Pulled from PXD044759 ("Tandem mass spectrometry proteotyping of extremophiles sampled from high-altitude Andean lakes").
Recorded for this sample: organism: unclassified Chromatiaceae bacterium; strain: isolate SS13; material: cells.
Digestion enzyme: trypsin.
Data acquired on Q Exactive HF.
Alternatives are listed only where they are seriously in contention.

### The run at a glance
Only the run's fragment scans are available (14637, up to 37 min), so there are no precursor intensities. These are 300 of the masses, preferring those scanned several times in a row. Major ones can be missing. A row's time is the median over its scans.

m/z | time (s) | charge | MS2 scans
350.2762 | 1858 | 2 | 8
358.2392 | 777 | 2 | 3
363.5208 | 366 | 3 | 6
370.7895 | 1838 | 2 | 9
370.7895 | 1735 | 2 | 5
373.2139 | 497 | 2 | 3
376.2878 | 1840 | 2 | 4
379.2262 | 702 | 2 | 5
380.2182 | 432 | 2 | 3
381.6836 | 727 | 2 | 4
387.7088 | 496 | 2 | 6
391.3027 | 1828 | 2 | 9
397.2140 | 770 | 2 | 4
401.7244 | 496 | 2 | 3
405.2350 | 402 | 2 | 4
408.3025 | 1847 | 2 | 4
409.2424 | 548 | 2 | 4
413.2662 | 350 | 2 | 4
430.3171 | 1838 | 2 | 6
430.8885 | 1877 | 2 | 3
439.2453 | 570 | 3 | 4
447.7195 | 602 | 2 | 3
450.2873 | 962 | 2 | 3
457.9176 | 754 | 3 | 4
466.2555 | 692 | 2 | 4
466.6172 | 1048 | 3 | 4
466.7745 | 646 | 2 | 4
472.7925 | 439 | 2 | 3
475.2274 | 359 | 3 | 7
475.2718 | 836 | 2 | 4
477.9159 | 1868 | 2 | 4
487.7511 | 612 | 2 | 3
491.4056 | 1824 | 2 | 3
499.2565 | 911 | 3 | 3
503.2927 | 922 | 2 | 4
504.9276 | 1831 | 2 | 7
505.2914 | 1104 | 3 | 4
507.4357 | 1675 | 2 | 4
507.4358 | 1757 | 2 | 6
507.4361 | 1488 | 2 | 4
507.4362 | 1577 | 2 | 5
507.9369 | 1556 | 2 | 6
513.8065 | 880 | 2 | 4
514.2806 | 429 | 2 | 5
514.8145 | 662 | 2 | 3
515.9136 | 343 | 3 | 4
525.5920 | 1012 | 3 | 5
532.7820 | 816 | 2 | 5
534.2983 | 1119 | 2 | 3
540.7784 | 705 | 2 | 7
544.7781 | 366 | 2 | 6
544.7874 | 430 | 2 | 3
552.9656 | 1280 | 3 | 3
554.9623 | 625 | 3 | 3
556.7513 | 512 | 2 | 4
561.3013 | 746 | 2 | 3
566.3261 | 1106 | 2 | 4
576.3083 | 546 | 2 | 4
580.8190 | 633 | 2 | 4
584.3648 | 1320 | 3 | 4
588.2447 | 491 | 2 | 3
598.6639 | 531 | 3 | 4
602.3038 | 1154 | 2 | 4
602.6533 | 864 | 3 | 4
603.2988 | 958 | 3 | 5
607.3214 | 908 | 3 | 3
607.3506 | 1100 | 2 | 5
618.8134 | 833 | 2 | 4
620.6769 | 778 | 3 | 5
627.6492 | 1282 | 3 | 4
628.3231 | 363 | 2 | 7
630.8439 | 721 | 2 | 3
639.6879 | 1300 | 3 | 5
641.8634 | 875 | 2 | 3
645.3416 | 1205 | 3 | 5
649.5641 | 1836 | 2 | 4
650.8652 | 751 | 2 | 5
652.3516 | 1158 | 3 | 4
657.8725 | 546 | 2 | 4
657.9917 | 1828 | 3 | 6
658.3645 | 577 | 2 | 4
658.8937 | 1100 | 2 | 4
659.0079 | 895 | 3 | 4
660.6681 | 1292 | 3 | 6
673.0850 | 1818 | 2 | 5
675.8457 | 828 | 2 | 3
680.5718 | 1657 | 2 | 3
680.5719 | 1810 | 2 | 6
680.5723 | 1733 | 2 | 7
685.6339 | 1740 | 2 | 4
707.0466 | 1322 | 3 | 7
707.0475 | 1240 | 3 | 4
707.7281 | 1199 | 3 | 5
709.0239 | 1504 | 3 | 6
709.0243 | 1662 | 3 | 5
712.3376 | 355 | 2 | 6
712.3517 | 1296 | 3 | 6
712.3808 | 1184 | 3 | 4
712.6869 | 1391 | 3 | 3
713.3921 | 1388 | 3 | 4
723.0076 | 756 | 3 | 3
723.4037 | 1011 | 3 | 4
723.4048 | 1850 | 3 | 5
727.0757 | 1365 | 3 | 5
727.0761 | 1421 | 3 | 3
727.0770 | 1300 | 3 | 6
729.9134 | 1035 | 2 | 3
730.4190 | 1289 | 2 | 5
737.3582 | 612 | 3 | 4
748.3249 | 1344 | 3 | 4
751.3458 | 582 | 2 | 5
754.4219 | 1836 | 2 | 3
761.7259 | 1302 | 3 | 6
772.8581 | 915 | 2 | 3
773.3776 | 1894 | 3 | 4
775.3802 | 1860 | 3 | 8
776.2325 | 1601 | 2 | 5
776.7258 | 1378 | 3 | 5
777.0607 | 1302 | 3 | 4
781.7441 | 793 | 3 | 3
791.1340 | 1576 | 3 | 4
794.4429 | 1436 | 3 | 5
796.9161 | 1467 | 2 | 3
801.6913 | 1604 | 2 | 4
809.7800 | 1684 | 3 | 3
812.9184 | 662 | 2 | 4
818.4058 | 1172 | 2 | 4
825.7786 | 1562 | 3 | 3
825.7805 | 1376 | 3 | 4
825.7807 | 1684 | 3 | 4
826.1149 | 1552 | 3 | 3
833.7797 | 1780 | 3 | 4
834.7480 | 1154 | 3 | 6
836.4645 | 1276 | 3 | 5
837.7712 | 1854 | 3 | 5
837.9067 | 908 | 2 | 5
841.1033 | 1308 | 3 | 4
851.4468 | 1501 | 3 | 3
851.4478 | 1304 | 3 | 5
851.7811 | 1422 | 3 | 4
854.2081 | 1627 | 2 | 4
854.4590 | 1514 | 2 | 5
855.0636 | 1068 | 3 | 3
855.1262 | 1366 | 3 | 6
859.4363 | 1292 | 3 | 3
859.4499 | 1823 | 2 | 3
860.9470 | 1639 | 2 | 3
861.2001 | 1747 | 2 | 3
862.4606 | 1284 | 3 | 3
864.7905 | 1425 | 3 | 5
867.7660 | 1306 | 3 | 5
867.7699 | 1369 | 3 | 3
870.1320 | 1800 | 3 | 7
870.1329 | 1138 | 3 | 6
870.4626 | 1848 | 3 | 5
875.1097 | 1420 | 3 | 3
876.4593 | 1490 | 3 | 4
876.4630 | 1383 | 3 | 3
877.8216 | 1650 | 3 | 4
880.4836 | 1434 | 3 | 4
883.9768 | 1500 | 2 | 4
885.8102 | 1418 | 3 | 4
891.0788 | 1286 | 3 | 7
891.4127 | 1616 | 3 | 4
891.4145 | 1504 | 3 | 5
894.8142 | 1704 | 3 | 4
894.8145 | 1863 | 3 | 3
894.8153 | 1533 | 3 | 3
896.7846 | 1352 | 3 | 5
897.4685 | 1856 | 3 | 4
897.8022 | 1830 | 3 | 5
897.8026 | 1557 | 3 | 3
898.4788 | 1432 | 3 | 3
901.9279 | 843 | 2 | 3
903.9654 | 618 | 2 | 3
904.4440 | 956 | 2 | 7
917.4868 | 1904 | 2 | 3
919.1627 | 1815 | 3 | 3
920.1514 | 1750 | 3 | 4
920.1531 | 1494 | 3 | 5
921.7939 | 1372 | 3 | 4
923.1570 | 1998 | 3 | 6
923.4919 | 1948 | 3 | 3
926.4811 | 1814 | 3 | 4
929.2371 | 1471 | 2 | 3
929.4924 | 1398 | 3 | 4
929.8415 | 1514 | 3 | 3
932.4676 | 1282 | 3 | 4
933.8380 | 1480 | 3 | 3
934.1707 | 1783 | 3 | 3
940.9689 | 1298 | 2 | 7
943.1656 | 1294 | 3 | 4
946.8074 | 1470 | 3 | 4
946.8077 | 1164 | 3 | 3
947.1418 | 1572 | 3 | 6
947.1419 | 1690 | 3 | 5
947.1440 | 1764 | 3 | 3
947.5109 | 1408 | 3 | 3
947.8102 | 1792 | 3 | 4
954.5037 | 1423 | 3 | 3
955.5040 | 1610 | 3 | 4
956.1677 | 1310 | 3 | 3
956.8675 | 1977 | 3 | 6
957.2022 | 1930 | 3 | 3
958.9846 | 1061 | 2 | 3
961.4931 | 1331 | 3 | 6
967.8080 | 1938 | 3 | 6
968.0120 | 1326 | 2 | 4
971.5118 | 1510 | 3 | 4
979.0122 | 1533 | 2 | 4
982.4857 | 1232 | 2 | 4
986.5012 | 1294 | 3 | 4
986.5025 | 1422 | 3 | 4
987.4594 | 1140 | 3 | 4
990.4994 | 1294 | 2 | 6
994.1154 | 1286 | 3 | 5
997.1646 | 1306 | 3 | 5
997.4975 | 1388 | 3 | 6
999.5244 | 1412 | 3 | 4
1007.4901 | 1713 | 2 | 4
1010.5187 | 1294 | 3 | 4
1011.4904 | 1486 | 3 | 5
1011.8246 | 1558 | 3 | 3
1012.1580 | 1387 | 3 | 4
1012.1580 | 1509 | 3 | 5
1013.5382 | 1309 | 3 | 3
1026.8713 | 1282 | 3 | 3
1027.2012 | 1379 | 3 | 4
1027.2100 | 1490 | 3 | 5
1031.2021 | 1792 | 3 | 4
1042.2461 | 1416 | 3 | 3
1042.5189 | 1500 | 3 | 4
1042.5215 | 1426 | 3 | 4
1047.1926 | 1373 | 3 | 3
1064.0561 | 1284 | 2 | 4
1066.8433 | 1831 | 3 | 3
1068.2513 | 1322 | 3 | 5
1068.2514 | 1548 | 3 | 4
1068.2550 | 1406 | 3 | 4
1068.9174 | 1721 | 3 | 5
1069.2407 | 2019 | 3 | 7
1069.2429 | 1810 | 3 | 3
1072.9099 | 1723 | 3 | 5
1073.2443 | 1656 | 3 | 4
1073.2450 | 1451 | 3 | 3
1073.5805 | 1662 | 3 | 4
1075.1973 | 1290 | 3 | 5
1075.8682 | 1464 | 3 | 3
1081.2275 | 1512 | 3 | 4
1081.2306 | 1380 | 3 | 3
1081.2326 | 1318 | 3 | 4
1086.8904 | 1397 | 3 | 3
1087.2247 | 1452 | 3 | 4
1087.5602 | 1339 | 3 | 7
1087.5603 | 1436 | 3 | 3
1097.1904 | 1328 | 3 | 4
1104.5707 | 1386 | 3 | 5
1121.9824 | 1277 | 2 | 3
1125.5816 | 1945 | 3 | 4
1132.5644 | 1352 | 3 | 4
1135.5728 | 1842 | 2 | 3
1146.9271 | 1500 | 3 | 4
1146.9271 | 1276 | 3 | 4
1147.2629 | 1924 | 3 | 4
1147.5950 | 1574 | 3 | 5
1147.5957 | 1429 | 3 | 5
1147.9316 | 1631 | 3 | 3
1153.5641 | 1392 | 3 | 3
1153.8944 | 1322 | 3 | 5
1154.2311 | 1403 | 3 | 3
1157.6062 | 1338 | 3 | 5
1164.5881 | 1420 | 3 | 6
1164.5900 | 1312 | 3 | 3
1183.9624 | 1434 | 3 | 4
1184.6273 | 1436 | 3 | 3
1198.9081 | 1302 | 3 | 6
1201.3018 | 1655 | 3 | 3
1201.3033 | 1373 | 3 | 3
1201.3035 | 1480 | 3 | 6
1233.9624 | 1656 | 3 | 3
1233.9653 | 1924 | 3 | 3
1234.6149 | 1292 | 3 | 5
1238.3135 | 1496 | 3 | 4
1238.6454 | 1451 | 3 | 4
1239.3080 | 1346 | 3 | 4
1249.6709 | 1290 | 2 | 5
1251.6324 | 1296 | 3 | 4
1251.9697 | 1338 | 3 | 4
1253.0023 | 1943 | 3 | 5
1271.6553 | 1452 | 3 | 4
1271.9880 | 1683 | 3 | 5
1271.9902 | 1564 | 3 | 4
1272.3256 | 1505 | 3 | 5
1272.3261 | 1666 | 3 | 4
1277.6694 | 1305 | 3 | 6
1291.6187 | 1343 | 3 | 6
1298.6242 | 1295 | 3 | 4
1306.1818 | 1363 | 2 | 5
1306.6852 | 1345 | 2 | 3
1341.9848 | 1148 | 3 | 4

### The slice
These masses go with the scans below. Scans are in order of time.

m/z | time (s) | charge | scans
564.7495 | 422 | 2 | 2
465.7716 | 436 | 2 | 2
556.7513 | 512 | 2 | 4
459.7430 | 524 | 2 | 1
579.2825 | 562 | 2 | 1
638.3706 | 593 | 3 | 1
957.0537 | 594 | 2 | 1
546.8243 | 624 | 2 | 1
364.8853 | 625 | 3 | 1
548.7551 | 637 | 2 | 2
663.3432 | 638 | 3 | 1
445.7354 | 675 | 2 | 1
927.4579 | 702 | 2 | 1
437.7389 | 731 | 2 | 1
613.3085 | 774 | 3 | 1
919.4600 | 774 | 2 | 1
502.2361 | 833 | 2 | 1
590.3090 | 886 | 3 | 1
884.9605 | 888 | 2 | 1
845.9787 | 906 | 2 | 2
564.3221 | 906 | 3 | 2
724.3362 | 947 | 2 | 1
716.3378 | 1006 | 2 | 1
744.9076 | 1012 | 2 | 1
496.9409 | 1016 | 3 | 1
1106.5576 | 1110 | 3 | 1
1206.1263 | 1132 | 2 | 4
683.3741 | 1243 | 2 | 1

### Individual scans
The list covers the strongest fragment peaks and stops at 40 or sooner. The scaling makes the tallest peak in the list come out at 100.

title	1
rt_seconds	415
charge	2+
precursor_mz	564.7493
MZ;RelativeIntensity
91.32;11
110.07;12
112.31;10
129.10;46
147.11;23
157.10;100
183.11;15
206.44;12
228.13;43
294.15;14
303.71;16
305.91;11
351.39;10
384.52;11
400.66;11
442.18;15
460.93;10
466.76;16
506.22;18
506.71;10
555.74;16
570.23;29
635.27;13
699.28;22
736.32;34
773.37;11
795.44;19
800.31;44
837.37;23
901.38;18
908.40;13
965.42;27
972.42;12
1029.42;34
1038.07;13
Interpreted peaks: y1 at 147.11; y2 at 294.15; y4 at 570.23; y5 at 699.28; y6 at 800.31; y6 2+ at 400.66; y7 at 901.38; y8 at 972.42; y9 at 1029.42; b2 at 157.10; b3 at 228.13; y5-CH4SO at 635.27; y6-CH4SO at 736.32; y7-CH4SO at 837.37; y7-H2O 2+ at 442.18; y9-H2O 2+ at 506.22; y9-NH3 2+ at 506.71; a2 at 129.10; prec-H2O 2+ at 555.74
Best match: VGATTEM(+15.99)EM(+15.99)K (prob. 99%)

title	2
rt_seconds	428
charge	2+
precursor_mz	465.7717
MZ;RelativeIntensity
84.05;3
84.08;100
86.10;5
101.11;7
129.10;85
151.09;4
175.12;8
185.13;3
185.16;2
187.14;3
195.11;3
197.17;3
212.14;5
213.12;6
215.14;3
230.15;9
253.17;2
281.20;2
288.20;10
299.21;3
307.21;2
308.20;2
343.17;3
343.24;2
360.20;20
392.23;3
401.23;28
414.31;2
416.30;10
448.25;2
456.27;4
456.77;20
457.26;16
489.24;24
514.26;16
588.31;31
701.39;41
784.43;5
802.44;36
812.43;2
Interpreted peaks: y1 at 175.12; y3 at 360.20; y4 at 489.24; y5 at 588.31; y6 at 701.39; y7 at 802.44; b2 at 230.15; b3 at 343.24; y3-NH3 at 343.17; y7-H2O at 784.43; b2-H2O at 212.14; b2-NH3 at 213.12; a1 at 101.11; prec-H2O 2+ at 456.77; prec-NH3 2+ at 457.26; int TL-CO at 187.14; int TL at 215.14; imm E-H2O at 84.05; imm K-NH3 at 84.08; imm L/I at 86.10
Best match: KTLVEGQR (prob. 99%)

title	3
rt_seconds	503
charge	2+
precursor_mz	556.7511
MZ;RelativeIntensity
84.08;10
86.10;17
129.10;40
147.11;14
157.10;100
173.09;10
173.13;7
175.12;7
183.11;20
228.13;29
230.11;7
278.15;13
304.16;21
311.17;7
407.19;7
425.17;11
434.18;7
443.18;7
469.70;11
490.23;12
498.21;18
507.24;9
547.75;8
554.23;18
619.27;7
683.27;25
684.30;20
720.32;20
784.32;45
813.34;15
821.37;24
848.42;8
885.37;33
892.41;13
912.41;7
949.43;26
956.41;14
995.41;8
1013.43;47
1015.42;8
Against scan 1, the neutral mass is about 16.00 Da lighter. The peaks in common include scan 1's b2, b3 and y1. Moved by the same mass: scan 1's y2 to 278.15, y4 to 554.23, y5 to 683.27, y6 to 784.32, y7 to 885.37.
Interpreted peaks: y1 at 147.11; y2 at 278.15; y4 at 554.23; y5 at 683.27; y6 at 784.32; y7 at 885.37; y7 2+ at 443.18; y8 at 956.41; y9 at 1013.43; b2 at 157.10; b3 at 228.13; y4-CH4SO at 490.23; y6-CH4SO at 720.32; y7-CH4SO at 821.37; y7-H2O 2+ at 434.18; y8-CH4SO at 892.41; y8-H2O 2+ at 469.70; y9-CH4SO at 949.43; y9-H2O at 995.41; y9-H2O 2+ at 498.21; b4-H2O at 311.17; a2 at 129.10; prec-H2O 2+ at 547.75; int AT at 173.09; int GAT at 230.11; imm K-NH3 at 84.08
Best match: VGATTEM(+15.99)EMK (prob. 95%)

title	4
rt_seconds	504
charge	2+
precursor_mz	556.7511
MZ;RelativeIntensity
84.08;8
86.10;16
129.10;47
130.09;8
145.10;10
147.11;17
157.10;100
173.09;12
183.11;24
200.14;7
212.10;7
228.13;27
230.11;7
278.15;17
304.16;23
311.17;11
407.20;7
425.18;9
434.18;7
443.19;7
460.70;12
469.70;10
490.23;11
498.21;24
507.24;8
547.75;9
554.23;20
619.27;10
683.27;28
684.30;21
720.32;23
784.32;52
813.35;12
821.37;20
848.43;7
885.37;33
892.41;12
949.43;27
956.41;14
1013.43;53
The same precursor as scan 3 and at about the same time. Recurring here: scan 3's y2, y4, y5, y6, y7, y7 2+, y8 and y9.
Interpreted peaks: y1 at 147.11; y2 at 278.15; y3 at 407.20; y4 at 554.23; y5 at 683.27; y6 at 784.32; y7 at 885.37; y7 2+ at 443.19; y8 at 956.41; y9 at 1013.43; b2 at 157.10; b3 at 228.13; y1-NH3 at 130.09; y4-CH4SO at 490.23; y6-CH4SO at 720.32; y7-CH4SO at 821.37; y7-H2O 2+ at 434.18; y8-CH4SO at 892.41; y8-H2O 2+ at 469.70; y9-CH4SO at 949.43; y9-H2O 2+ at 498.21; b4-H2O at 311.17; a2 at 129.10; a3 at 200.14; prec-H2O 2+ at 547.75; int AT-CO at 145.10; int AT at 173.09; int GAT-H2O at 212.10; int GAT at 230.11; imm K-NH3 at 84.08
Best match: VGATTEM(+15.99)EMK (prob. 99%)

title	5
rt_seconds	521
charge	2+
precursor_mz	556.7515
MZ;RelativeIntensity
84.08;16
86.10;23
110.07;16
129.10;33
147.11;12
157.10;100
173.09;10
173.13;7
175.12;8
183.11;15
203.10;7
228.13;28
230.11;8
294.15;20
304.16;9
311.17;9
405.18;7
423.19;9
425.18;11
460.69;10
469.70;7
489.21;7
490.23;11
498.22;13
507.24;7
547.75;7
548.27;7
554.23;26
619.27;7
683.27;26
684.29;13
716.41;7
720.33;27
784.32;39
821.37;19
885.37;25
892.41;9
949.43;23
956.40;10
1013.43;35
The same precursor as scan 3 and at about the same time. A modification may sit on another residue here, which would move the fragments between the two sites. Recurring here: that scan's b3, y1, y4, y5, y6, y7, y8 and y9.
Interpreted peaks: y1 at 147.11; y2 at 294.15; y3 at 423.19; y4 at 554.23; y5 at 683.27; y6 at 784.32; y7 at 885.37; y8 at 956.40; y9 at 1013.43; b2 at 157.10; b3 at 228.13; y3-H2O at 405.18; y4-CH4SO at 490.23; y5-CH4SO at 619.27; y6-CH4SO at 720.33; y7-CH4SO at 821.37; y8-CH4SO at 892.41; y8-H2O 2+ at 469.70; y9-CH4SO at 949.43; y9-H2O 2+ at 498.22; b4-H2O at 311.17; a2 at 129.10; prec-H2O 2+ at 547.75; int AT at 173.09; int TT at 203.10; int GAT at 230.11; imm K-NH3 at 84.08
Best match: VGATTEMEM(+15.99)K (prob. 99%)

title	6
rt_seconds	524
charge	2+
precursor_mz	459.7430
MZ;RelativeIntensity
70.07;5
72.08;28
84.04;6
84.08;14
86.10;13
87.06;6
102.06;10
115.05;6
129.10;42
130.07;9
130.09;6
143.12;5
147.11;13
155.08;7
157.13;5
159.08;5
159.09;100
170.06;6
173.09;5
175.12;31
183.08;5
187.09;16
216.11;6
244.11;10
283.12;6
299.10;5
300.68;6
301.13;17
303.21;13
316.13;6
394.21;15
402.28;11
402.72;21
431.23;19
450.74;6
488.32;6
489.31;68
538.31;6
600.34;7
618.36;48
Interpreted peaks: y1 at 175.12; y2 at 303.21; y3 at 402.28; y4 at 489.31; y5 at 618.36; y6 2+ at 402.72; y7 2+ at 431.23; b2 at 115.05; b3 at 301.13; y5-H2O at 600.34; y5-H2O 2+ at 300.68; y6-NH3 2+ at 394.21; b3-H2O at 283.12; a2 at 87.06; prec-H2O 2+ at 450.74; int GW-CO at 216.11; int GW at 244.11; int WE at 316.13; imm V at 72.08; imm E-H2O at 84.04; imm K-NH3 at 84.08; imm E at 102.06; imm W at 159.09
Best match: GGWESVKR (prob. 99%)

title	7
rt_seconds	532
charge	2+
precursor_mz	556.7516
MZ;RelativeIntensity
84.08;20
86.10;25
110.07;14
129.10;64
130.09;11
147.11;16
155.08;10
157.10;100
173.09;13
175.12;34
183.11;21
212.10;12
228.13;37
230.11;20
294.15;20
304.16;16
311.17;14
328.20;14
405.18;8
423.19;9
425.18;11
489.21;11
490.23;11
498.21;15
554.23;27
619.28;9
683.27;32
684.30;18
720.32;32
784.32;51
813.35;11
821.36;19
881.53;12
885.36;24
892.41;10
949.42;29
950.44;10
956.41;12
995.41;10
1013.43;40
The same precursor as scan 5 and at about the same time. Recurring here: scan 5's y2, y3, y4, y5, y6, y7, y8 and y9.
Interpreted peaks: y1 at 147.11; y2 at 294.15; y3 at 423.19; y4 at 554.23; y5 at 683.27; y6 at 784.32; y7 at 885.36; y8 at 956.41; y9 at 1013.43; b2 at 157.10; b3 at 228.13; y1-NH3 at 130.09; y3-H2O at 405.18; y4-CH4SO at 490.23; y5-CH4SO at 619.28; y8-CH4SO at 892.41; y9-H2O at 995.41; y9-H2O 2+ at 498.21; b4-H2O at 311.17; a2 at 129.10; int AT-H2O at 155.08; int AT at 173.09; int GAT-H2O at 212.10; int GAT at 230.11; imm K-NH3 at 84.08
Best match: VGATTEMEM(+15.99)K (prob. 99%)

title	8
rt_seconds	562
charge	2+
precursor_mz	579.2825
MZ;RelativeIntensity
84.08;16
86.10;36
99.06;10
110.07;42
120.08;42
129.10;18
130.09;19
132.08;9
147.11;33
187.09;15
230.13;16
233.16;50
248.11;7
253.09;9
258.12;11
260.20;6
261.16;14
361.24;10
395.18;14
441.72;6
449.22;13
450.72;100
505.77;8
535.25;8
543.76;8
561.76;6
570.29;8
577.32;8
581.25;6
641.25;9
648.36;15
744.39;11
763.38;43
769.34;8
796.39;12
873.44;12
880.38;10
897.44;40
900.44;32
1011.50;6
Interpreted peaks: y1 at 147.11; y2 at 260.20; y3 at 361.24; y5 at 577.32; y6 at 648.36; y7 at 763.38; y8 at 900.44; y8 2+ at 450.72; y9 2+ at 543.76; b2 at 258.12; b3 at 395.18; b5 at 581.25; y1-H2O at 129.10; y1-NH3 at 130.09; y8-H2O 2+ at 441.72; y9-NH3 2+ at 535.25; a2 at 230.13; prec-H2O 2+ at 570.29; int HD at 253.09; imm K-NH3 at 84.08; imm L/I at 86.10; imm H at 110.07
Best match: AWHDASETIK (prob. 99%)

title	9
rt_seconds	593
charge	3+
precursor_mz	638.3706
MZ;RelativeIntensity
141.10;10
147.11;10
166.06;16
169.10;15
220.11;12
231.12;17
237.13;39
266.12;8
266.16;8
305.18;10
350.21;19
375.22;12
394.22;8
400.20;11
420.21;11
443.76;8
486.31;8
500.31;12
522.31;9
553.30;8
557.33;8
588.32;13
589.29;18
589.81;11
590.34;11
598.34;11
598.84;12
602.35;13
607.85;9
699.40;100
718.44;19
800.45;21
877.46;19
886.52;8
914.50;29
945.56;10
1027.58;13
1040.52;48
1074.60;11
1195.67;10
Interpreted peaks: y1 at 147.11; y3 at 375.22; y6 at 602.35; y7 at 699.40; y7 2+ at 350.21; y8 at 800.45; y9 at 914.50; y10 at 1027.58; y12 at 1195.67; y12 2+ at 598.34; b2 at 266.16; b3 at 394.22; b4 at 522.31; b6 at 718.44; b8 at 886.52; b8 2+ at 443.76; b9 2+ at 500.31; b10 2+ at 557.33; b11 2+ at 607.85; b11-H2O 2+ at 598.84; int PA-CO at 141.10; int PA at 169.10; int HQ at 266.12; int PGGIVE at 553.30
Best match: KHQKPVPALNTPGGIVEK (prob. 99%)

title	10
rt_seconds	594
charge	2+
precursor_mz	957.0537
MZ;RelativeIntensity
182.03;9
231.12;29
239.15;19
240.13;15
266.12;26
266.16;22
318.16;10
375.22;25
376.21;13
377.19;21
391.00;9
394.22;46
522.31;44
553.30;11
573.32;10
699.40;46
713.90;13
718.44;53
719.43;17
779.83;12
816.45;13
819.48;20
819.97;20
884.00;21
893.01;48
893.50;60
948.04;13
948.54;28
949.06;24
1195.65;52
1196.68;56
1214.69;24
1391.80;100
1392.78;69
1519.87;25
The same neutral mass as scan 9, in a different charge state and at about the same time. Recurring here: that scan's b2, b3, b4, b6, y3, y7 and y12.
Interpreted peaks: y3 at 375.22; y7 at 699.40; y12 at 1195.65; y14 at 1391.80; y15 at 1519.87; y17 2+ at 893.01; b2 at 266.16; b3 at 394.22; b4 at 522.31; b6 at 718.44; b11 at 1214.69; b16 2+ at 819.48; b17 2+ at 884.00; b3-H2O at 376.21; b3-NH3 at 377.19; b11-H2O at 1196.68; prec-H2O 2+ at 948.04; prec-NH3 2+ at 948.54; int HQ at 266.12; int PGGIVE at 553.30; y17 2+ 13C at 893.50
Best match: KHQKPVPALNTPGGIVEK (prob. 99%)

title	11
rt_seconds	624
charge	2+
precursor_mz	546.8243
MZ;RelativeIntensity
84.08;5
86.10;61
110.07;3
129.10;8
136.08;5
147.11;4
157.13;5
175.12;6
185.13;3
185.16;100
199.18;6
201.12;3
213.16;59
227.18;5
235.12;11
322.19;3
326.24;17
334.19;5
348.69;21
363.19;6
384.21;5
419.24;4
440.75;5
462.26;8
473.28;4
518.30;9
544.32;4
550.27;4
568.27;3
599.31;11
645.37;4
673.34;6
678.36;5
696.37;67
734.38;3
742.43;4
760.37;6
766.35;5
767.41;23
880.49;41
Interpreted peaks: y1 at 147.11; y3 at 363.19; y4 at 462.26; y5 at 599.31; y6 at 696.37; y6 2+ at 348.69; y7 at 767.41; y7 2+ at 384.21; y8 at 880.49; y8 2+ at 440.75; b2 at 213.16; b3 at 326.24; y1-H2O at 129.10; y6-H2O at 678.36; a2 at 185.16; int LA-CO at 157.13; int LA at 185.13; int IL-CO at 199.18; int IL at 227.18; int PH at 235.12; int PHV at 334.19; int LAPH at 419.24; imm K-NH3 at 84.08; imm L/I at 86.10; imm H at 110.07
Best match: VILAPHVSEK (prob. 99%)

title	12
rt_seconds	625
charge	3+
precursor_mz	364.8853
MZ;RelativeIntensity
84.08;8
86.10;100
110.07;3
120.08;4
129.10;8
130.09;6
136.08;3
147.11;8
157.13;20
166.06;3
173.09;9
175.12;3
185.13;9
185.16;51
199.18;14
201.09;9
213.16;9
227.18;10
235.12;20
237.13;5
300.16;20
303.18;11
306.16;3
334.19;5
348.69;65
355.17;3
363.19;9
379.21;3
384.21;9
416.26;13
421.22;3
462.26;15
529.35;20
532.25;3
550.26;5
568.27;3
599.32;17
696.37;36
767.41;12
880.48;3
Same neutral mass as scan 11, in a different charge state and at about the same time. Shared peaks include that scan's y3, y4, y5, y6, y6 2+, y7, y7 2+ and y8.
Interpreted peaks: y1 at 147.11; y3 at 363.19; y4 at 462.26; y5 at 599.32; y5 2+ at 300.16; y6 at 696.37; y6 2+ at 348.69; y7 at 767.41; y7 2+ at 384.21; y8 at 880.48; b2 at 213.16; y1-H2O at 129.10; y1-NH3 at 130.09; y3-H2O 2+ at 173.09; a2 at 185.16; int LA-CO at 157.13; int LA at 185.13; int IL-CO at 199.18; int IL at 227.18; int PH at 235.12; int HV at 237.13; int APH at 306.16; int PHV at 334.19; int PHVS at 421.22; int PHVSE at 550.26; imm K-NH3 at 84.08; imm L/I at 86.10; imm H at 110.07
Best match: VILAPHVSEK (prob. 99%)

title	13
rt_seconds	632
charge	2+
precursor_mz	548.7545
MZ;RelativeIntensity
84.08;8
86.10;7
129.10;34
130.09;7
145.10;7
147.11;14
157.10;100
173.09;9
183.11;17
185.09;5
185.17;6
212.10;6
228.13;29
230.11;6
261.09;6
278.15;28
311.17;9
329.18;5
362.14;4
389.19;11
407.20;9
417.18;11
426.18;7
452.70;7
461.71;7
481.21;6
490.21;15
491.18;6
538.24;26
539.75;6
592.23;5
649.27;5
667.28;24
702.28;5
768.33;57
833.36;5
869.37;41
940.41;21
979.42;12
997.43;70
Relative to scan 3, the neutral mass is about 15.99 Da lighter. Shared peaks include scan 3's b2, b3, y1 and y2. Shifted by that mass: that scan's y4 to 538.24, y5 to 667.28, y6 to 768.33, y7 to 869.37, y8 to 940.41.
Interpreted peaks: y1 at 147.11; y2 at 278.15; y3 at 407.20; y4 at 538.24; y5 at 667.28; y6 at 768.33; y7 at 869.37; y8 at 940.41; y9 at 997.43; b2 at 157.10; b3 at 228.13; b4 at 329.18; y1-NH3 at 130.09; y3-H2O at 389.19; y5-H2O at 649.27; y7-H2O 2+ at 426.18; y8-H2O 2+ at 461.71; y9-H2O at 979.42; y9-H2O 2+ at 490.21; b4-H2O at 311.17; a2 at 129.10; prec-H2O 2+ at 539.75; int AT-CO at 145.10; int AT at 173.09; int GAT-H2O at 212.10; int GAT at 230.11; int EM at 261.09; int TEM at 362.14; int TEME at 491.18; imm K-NH3 at 84.08
Best match: VGATTEMEMK (prob. 99%)

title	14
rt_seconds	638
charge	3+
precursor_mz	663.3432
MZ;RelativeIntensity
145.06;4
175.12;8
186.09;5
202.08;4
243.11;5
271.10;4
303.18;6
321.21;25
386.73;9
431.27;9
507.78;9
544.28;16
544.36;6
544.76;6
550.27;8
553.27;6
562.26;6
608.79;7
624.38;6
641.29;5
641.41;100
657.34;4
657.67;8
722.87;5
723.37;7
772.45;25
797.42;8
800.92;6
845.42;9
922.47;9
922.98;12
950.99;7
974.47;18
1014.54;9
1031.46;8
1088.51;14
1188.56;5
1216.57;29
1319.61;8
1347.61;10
Interpreted peaks: y1 at 175.12; y2 at 303.18; y3 at 431.27; y4 at 544.36; y5 at 641.41; y5 2+ at 321.21; y6 at 772.45; y6 2+ at 386.73; y9 at 1014.54; y9 2+ at 507.78; y13 2+ at 722.87; y14 2+ at 800.92; y17 2+ at 922.47; y18 2+ at 950.99; b2 at 145.06; b3 at 202.08; b6 at 544.28; b9 at 845.42; b10 at 974.47; b12 at 1088.51; b12 2+ at 544.76; b13 at 1216.57; b13 2+ at 608.79; b14 at 1347.61; y5-NH3 at 624.38; b4-H2O at 271.10; a13 at 1188.56; a14 at 1319.61; prec-H2O 3+ at 657.34; prec-NH3 3+ at 657.67; int GQ at 186.09; int GGQ at 243.11; y13 2+ 13C at 723.37; y17 2+ 13C at 922.98
Best match: SGGSVRPGFEGGQMPLKQR (prob. 99%)

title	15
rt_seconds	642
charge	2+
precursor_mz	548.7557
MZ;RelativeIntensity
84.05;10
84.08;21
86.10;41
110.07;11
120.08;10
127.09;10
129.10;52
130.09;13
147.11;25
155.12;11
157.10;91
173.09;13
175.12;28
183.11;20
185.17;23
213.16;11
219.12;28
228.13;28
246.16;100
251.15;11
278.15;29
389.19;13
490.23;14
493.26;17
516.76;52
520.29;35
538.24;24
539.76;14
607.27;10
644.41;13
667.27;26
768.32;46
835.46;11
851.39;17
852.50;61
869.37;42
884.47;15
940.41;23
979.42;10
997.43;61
The same precursor as scan 13 and at about the same time. Shared peaks include that scan's y1, y2, y4, y5, y6, y7, y8 and y9.
Interpreted peaks: y1 at 147.11; y2 at 278.15; y4 at 538.24; y5 at 667.27; y6 at 768.32; y7 at 869.37; y8 at 940.41; y9 at 997.43; b2 at 157.10; b3 at 228.13; y1-NH3 at 130.09; y3-H2O at 389.19; y9-H2O at 979.42; a2 at 129.10; int AT at 173.09; imm E-H2O at 84.05; imm K-NH3 at 84.08
Best match: VGATTEMEMK (prob. 99%)

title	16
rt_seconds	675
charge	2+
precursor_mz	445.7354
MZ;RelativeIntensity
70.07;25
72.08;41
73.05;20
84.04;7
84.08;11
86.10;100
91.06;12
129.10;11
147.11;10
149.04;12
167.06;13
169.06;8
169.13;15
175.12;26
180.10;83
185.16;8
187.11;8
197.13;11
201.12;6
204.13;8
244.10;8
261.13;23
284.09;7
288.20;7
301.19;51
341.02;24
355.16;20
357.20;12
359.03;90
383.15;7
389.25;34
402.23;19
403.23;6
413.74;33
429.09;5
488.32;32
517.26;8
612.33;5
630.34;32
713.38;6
Interpreted peaks: y1 at 147.11; y2 at 204.13; y3 at 301.19; y4 at 402.23; y5 at 517.26; y6 at 630.34; b2 at 261.13; y1-H2O at 129.10; y2-NH3 at 187.11; y6-H2O at 612.33; y7-CH4SO at 713.38; b2-CH4SO at 197.13; prec-CH4SO 2+ at 413.74; imm P at 70.07; imm K-NH3 at 84.08; imm L/I at 86.10
Best match: LM(+15.99)LDTPGK (prob. 99%)

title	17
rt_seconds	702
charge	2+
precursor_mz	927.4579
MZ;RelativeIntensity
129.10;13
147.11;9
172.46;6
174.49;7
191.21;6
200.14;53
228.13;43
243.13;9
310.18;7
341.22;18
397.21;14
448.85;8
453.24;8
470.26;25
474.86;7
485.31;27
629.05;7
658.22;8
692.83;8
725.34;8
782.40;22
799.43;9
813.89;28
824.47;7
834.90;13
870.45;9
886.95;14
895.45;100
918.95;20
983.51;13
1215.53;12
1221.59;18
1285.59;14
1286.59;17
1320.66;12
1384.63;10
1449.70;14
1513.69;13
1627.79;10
Interpreted peaks: y1 at 147.11; y2 at 310.18; y3 at 397.21; y11 at 1285.59; y12 at 1384.63; y12 2+ at 692.83; y13 at 1513.69; y14 2+ at 813.89; y15 2+ at 870.45; b2 at 228.13; b3 at 341.22; b4 at 470.26; y1-H2O at 129.10; y11-CH4SO at 1221.59; y12-CH4SO at 1320.66; y13-CH4SO at 1449.70; b4-NH3 at 453.24; a2 at 200.14; prec-CH4SO 2+ at 895.45; prec-NH3 2+ at 918.95; int LE at 243.13; y11 13C at 1286.59
Best match: NILEVGNSRPTM(+15.99)ESYK (prob. 98%)

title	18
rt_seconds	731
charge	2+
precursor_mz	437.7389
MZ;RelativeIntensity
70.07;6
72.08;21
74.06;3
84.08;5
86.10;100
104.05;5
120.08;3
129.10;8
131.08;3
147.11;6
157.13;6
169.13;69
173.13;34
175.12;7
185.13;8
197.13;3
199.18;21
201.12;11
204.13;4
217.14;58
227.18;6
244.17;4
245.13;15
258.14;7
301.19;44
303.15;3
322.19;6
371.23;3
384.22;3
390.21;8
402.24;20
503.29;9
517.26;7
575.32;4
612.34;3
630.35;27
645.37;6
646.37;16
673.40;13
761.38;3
Relative to scan 16, this peptide measures about 15.99 Da lighter. Recurring here: scan 16's y1, y2, y3, y4, y5 and y6. Moved by the same mass: that scan's b2 to 245.13.
Interpreted peaks: y1 at 147.11; y2 at 204.13; y3 at 301.19; y4 at 402.24; y5 at 517.26; y6 at 630.35; y7 at 761.38; b2 at 245.13; y1-H2O at 129.10; y4-H2O at 384.22; y6-H2O at 612.34; a2 at 217.14; imm P at 70.07; imm T at 74.06; imm K-NH3 at 84.08; imm L/I at 86.10; imm M at 104.05
Best match: LMLDTPGK (prob. 99%)

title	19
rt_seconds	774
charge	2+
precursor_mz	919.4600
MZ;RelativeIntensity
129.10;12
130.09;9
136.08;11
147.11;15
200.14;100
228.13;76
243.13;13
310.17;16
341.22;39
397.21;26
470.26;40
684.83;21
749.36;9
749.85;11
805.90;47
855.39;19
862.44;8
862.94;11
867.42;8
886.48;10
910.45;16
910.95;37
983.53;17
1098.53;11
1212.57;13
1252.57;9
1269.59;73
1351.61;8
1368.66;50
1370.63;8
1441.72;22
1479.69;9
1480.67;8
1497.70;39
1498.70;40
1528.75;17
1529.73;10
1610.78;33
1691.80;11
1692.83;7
Against scan 17, this peptide measures about 16.00 Da lighter. The peaks in common include that scan's b2, b3, b4, y1, y2 and y3. Moved by the same mass, divided by the ion's charge: scan 17's y11 to 1269.59, y12 to 1368.66, y12 2+ to 684.83, y13 to 1497.70, y14 2+ to 805.90.
Interpreted peaks: y1 at 147.11; y2 at 310.17; y3 at 397.21; y7 at 855.39; y9 at 1098.53; y10 at 1212.57; y11 at 1269.59; y12 at 1368.66; y12 2+ at 684.83; y13 at 1497.70; y13 2+ at 749.36; y14 at 1610.78; y14 2+ at 805.90; y15 2+ at 862.44; b2 at 228.13; b3 at 341.22; b4 at 470.26; b9 at 983.53; b13 at 1441.72; b14 at 1528.75; b15 at 1691.80; y1-H2O at 129.10; y1-NH3 at 130.09; y11-NH3 at 1252.57; y13-H2O at 1479.69; y13-NH3 at 1480.67; a2 at 200.14; prec-H2O 2+ at 910.45; prec-NH3 2+ at 910.95; int LE at 243.13; imm Y at 136.08; y13 2+ 13C at 749.85; y15 2+ 13C at 862.94; y13 13C at 1498.70
Best match: NILEVGNSRPTMESYK (prob. 99%)

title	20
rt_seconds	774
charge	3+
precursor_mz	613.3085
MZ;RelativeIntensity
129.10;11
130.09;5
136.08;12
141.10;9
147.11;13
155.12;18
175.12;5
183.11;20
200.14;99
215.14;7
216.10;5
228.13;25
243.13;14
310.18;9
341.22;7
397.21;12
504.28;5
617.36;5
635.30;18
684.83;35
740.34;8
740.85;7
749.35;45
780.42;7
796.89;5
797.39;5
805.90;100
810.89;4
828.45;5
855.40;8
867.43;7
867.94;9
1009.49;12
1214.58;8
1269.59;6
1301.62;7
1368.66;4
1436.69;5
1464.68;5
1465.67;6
The same neutral mass as scan 19, in a different charge state and at about the same time. Recurring here: that scan's y2, y3, y7, y11, y12, y12 2+, y13 2+ and y14 2+.
Interpreted peaks: y1 at 147.11; y2 at 310.18; y3 at 397.21; y7 at 855.40; y11 at 1269.59; y11 2+ at 635.30; y12 at 1368.66; y12 2+ at 684.83; y13 2+ at 749.35; y14 2+ at 805.90; b2 at 228.13; b3 at 341.22; y1-H2O at 129.10; y1-NH3 at 130.09; y14-H2O 2+ at 796.89; y14-NH3 2+ at 797.39; a2 at 200.14; int LE-CO at 215.14; int LE at 243.13; imm Y at 136.08
Best match: NILEVGNSRPTMESYK (prob. 99%)

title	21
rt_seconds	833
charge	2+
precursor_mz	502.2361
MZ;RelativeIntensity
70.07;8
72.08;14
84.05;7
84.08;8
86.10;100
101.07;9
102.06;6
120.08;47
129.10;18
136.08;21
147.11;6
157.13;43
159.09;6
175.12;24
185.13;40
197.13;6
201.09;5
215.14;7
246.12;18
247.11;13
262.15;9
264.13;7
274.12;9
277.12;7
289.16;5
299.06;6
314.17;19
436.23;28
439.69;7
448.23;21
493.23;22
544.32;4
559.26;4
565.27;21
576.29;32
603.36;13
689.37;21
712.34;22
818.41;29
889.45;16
Interpreted peaks: y1 at 175.12; y2 at 289.16; y3 at 436.23; y4 at 565.27; y5 at 712.34; b2-H2O at 274.12; a1 at 101.07; a2 at 264.13; prec-H2O 2+ at 493.23; imm E-H2O at 84.05; imm E at 102.06; imm F at 120.08; imm Y at 136.08
Best match: QYFEFNR (prob. 95%)

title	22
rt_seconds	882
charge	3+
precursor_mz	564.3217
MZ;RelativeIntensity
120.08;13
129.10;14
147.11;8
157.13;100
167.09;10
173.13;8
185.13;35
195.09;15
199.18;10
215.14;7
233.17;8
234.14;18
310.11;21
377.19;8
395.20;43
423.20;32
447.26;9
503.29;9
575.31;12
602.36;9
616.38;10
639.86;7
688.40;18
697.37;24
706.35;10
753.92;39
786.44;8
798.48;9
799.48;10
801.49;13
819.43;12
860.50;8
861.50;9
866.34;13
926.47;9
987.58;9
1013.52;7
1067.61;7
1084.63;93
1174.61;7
Interpreted peaks: y1 at 147.11; y2 at 234.14; y4 at 447.26; y5 at 575.31; y6 at 688.40; y7 at 801.49; y9 at 987.58; y10 at 1084.63; y12 2+ at 639.86; y13 2+ at 697.37; y14 2+ at 753.92; b2 at 185.13; y1-H2O at 129.10; y10-NH3 at 1067.61; a2 at 157.13; int GH-CO at 167.09; int GH at 195.09; int DGH at 310.11; int IDGH at 423.20
Best match: ALIDGHPSVLLQNVSK (prob. 99%)

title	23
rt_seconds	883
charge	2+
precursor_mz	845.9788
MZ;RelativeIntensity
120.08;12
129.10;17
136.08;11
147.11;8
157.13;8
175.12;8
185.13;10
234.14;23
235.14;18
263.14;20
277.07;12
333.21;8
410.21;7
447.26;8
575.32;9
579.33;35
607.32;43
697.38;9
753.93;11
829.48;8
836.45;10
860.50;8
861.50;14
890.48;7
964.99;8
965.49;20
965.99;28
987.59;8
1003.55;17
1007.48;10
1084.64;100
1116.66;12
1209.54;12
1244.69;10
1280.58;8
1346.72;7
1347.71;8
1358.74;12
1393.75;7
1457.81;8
The same neutral mass as scan 22, in a different charge state and at about the same time. Shared peaks include that scan's y1, y2, y4, y5, y9, y10, y13 2+ and y14 2+.
Interpreted peaks: y1 at 147.11; y2 at 234.14; y3 at 333.21; y4 at 447.26; y5 at 575.32; y9 at 987.59; y10 at 1084.64; y13 at 1393.75; y13 2+ at 697.38; y14 2+ at 753.93; b2 at 185.13; b6 at 607.32; b9 at 890.48; b10 at 1003.55; b11 at 1116.66; b12 at 1244.69; b13 at 1358.74; b14 at 1457.81; y1-H2O at 129.10; a2 at 157.13; a6 at 579.33
Best match: ALIDGHPSVLLQNVSK (prob. 99%)

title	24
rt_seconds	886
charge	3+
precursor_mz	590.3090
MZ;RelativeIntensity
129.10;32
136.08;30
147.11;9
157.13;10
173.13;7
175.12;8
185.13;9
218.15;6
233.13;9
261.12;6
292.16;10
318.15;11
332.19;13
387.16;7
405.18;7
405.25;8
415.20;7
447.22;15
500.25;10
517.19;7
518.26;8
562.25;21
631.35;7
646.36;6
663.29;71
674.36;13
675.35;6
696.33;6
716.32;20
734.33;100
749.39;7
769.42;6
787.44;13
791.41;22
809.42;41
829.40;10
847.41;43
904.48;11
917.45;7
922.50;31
Interpreted peaks: y1 at 147.11; y2 at 218.15; y3 at 332.19; y4 at 447.22; y5 at 562.25; y6 at 663.29; y7 at 734.33; y8 at 847.41; b2 at 292.16; b3 at 405.25; b7 at 809.42; b8 at 922.50; y1-H2O at 129.10; y7-H2O at 716.32; y8-H2O at 829.40; y8-H2O 2+ at 415.20; b7-H2O at 791.41; b8-H2O at 904.48; int LA-CO at 157.13; int LA at 185.13; int PY-CO at 233.13; int PY at 261.12; int PYG at 318.15; int PYGS at 405.18; int PYGSI at 518.26; int PYGSIL at 631.35; imm Y at 136.08
Best match: YKLPYGSILATDDNAK (prob. 99%)

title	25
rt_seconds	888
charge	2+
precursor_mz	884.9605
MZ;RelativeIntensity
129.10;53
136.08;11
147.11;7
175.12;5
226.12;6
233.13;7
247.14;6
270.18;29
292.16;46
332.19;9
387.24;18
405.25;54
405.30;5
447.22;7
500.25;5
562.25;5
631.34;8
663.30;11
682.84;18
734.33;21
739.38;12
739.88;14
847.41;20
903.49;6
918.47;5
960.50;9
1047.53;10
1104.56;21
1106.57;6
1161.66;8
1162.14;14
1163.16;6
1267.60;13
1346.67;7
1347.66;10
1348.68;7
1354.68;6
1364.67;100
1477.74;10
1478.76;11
Same neutral mass as scan 24, at another charge and at about the same time. Shared peaks include scan 24's b3, y1, y3, y4, y5, y6, y7 and y8.
Interpreted peaks: y1 at 147.11; y3 at 332.19; y4 at 447.22; y5 at 562.25; y6 at 663.30; y7 at 734.33; y8 at 847.41; y9 at 960.50; y10 at 1047.53; y11 at 1104.56; y12 at 1267.60; y13 at 1364.67; y13 2+ at 682.84; y14 at 1477.74; y14 2+ at 739.38; b2 at 292.16; b3 at 405.25; y1-H2O at 129.10; y13-H2O at 1346.67; y13-NH3 at 1347.66; b3-H2O at 387.24; int PYGSIL at 631.34; imm Y at 136.08; y14 2+ 13C at 739.88; y14 13C at 1478.76
Best match: YKLPYGSILATDDNAK (prob. 99%)

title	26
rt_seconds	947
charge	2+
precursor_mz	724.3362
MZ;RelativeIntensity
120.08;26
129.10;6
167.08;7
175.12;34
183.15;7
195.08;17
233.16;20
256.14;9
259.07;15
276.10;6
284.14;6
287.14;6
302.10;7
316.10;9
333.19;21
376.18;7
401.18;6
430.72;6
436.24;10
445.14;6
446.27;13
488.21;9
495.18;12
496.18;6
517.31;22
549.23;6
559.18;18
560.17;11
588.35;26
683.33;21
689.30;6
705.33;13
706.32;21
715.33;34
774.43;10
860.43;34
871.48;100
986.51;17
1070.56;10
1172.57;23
Interpreted peaks: y1 at 175.12; y3 at 333.19; y4 at 446.27; y5 at 517.31; y6 at 588.35; y7 at 774.43; y8 at 871.48; y8 2+ at 436.24; y9 at 986.51; y11 at 1172.57; b2 at 276.10; b2-NH3 at 259.07; b3-NH3 at 316.10; b4-NH3 at 445.14; b5-H2O at 559.18; b5-NH3 at 560.17; prec-H2O 2+ at 715.33; int PW-CO at 256.14; int PW at 284.14; int GED at 302.10
Best match: QM(+15.99)GEDPWAAIASR (prob. 99%)

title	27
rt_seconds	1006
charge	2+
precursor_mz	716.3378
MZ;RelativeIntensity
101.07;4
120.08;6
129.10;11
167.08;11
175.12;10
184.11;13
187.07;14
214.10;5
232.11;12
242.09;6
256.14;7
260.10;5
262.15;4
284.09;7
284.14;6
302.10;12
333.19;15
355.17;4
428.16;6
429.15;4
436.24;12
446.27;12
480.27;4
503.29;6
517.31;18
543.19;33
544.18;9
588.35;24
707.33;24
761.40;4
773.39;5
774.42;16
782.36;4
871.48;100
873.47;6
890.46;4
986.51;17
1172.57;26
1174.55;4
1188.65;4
Against scan 26, this peptide measures about 16.00 Da lighter. The peaks in common include that scan's y4, y5, y6, y7, y8, y8 2+, y9 and y11. Moved by the same mass: that scan's b2 to 260.10.
Interpreted peaks: y1 at 175.12; y2 at 262.15; y3 at 333.19; y4 at 446.27; y5 at 517.31; y6 at 588.35; y7 at 774.42; y8 at 871.48; y8 2+ at 436.24; y9 at 986.51; y11 at 1172.57; b2 at 260.10; b2-H2O at 242.09; b4-H2O at 428.16; b4-NH3 at 429.15; b5-H2O at 543.19; a1 at 101.07; a2 at 232.11; prec-H2O 2+ at 707.33; int GE at 187.07; int PW-CO at 256.14; int GED-H2O at 284.09; int PW at 284.14; int GED at 302.10; int PWA at 355.17
Best match: QMGEDPWAAIASR (prob. 99%)

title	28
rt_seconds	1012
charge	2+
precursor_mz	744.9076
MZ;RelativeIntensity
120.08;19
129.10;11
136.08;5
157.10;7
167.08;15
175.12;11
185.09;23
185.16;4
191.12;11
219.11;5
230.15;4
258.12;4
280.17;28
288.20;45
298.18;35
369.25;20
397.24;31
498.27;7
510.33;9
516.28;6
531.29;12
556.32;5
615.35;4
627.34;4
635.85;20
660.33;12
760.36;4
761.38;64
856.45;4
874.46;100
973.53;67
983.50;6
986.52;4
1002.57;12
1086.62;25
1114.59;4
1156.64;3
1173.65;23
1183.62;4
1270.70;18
Interpreted peaks: y1 at 175.12; y2 at 288.20; y4 at 531.29; y5 at 660.33; y6 at 761.38; y7 at 874.46; y8 at 973.53; y9 at 1086.62; y10 at 1173.65; y11 at 1270.70; y11 2+ at 635.85; b2 at 219.11; b5 at 516.28; b6 at 615.35; y7-H2O at 856.45; y11-NH3 2+ at 627.34; b5-H2O at 498.27; a2 at 191.12; int PS-CO at 157.10; int PS-H2O at 167.08; int PS at 185.09; int PSL-H2O at 280.17; int PSL at 298.18; int PSLV at 397.24; int PSLVI at 510.33; imm F at 120.08
Best match: FAPSLVITEQDIR (prob. 99%)

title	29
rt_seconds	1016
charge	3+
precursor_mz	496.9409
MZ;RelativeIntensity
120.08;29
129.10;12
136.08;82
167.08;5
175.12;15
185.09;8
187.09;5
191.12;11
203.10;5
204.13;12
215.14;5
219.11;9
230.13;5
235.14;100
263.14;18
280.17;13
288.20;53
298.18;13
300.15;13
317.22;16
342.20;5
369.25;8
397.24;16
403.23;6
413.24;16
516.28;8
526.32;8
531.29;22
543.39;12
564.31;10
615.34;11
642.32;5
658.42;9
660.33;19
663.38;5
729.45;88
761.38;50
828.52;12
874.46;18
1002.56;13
Same neutral mass as scan 28, at another charge and at about the same time. Recurring here: scan 28's b5, b6, y1, y2, y4, y5, y6 and y7.
Interpreted peaks: y1 at 175.12; y2 at 288.20; y3 at 403.23; y4 at 531.29; y5 at 660.33; y6 at 761.38; y7 at 874.46; b2 at 219.11; b5 at 516.28; b6 at 615.34; y5-H2O at 642.32; a2 at 191.12; int PSL-H2O at 280.17; int PSL at 298.18; int PSLV at 397.24; imm F at 120.08
Best match: FAPSLVITEQDIR (prob. 99%)

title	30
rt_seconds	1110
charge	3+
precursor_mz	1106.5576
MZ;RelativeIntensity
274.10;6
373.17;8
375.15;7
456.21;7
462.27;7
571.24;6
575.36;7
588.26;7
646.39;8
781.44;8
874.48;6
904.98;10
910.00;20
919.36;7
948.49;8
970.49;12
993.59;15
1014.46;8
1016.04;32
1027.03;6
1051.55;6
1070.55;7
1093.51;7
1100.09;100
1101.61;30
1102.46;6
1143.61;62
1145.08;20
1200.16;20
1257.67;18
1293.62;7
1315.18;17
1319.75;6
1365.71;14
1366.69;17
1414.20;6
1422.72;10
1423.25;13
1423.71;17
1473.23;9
Interpreted peaks: y4 at 462.27; y5 at 575.36; y6 at 646.39; y9 at 993.59; y14 2+ at 781.44; y15 2+ at 874.48; y16 2+ at 910.00; y18 2+ at 1016.04; y19 2+ at 1051.55; y20 2+ at 1100.09; y21 2+ at 1143.61; y22 2+ at 1200.16; y23 2+ at 1257.67; y24 2+ at 1315.18; y25 2+ at 1365.71; y26 2+ at 1422.72; y27 2+ at 1473.23; b4 at 373.17; b6 at 588.26; b9 at 919.36; y26-NH3 2+ at 1414.20; b5-H2O at 456.21; b6-NH3 at 571.24; b11-NH3 at 1102.46; int SGE at 274.10; int SGET at 375.15
Best match: VSGETNTDDLSPAPDAWSRPDIPLHALAMLK (prob. 99%)

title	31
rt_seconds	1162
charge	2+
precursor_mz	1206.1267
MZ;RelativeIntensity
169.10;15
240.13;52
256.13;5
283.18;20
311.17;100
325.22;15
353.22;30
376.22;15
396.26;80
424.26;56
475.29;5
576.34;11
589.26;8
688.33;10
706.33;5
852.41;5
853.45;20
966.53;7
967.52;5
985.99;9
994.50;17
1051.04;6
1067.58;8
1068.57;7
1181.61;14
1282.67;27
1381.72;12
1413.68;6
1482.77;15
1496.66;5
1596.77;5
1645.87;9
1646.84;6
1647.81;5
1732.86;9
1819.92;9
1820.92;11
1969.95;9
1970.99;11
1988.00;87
Interpreted peaks: no ion series assigned
Best match: not identified

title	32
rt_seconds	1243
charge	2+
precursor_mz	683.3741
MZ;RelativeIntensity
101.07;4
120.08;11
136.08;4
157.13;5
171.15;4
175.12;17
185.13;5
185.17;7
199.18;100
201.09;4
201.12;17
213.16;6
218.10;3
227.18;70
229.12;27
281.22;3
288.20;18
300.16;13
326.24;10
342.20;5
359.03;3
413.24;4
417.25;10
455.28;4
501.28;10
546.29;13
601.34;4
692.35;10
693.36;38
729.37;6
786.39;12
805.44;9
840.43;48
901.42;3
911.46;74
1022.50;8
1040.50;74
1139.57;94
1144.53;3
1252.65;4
Interpreted peaks: y1 at 175.12; y2 at 288.20; y3 at 417.25; y4 at 546.29; y5 at 693.36; y6 at 840.43; y7 at 911.46; y8 at 1040.50; y9 at 1139.57; y10 at 1252.65; b2 at 227.18; b3 at 326.24; b4 at 455.28; y8-H2O at 1022.50; a2 at 199.18; int IV-CO at 185.17; int EA at 201.09; int VE-CO at 201.12; int IV at 213.16; int VE at 229.12; int VEA at 300.16; int IVE at 342.20; int IVEA at 413.24; imm F at 120.08
Best match: LIVEAFFEEIR (prob. 99%)

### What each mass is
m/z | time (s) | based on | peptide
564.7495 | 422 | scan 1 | VGATTEM(+15.99)EM(+15.99)K
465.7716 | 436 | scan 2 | KTLVEGQR
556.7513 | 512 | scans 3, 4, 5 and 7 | VGATTEMEM(+15.99)K
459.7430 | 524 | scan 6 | GGWESVKR
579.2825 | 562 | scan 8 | AWHDASETIK
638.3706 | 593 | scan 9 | KHQKPVPALNTPGGIVEK
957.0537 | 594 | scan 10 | KHQKPVPALNTPGGIVEK
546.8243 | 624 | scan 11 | VILAPHVSEK
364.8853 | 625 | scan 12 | VILAPHVSEK
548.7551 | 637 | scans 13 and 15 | VGATTEMEMK
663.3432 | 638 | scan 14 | SGGSVRPGFEGGQMPLKQR
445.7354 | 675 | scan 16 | LM(+15.99)LDTPGK
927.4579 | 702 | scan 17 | NILEVGNSRPTM(+15.99)ESYK
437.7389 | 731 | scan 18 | LMLDTPGK
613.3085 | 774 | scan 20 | NILEVGNSRPTMESYK
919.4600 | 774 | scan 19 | NILEVGNSRPTMESYK
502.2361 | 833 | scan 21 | QYFEFNR
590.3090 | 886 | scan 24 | YKLPYGSILATDDNAK
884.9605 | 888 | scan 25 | YKLPYGSILATDDNAK
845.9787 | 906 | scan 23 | ALIDGHPSVLLQNVSK
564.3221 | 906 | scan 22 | ALIDGHPSVLLQNVSK
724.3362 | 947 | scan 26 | QM(+15.99)GEDPWAAIASR
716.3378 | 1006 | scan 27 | QMGEDPWAAIASR
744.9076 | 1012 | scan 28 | FAPSLVITEQDIR
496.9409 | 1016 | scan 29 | FAPSLVITEQDIR
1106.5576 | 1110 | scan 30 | VSGETNTDDLSPAPDAWSRPDIPLHALAMLK
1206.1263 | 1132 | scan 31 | unknown
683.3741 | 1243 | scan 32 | LIVEAFFEEIR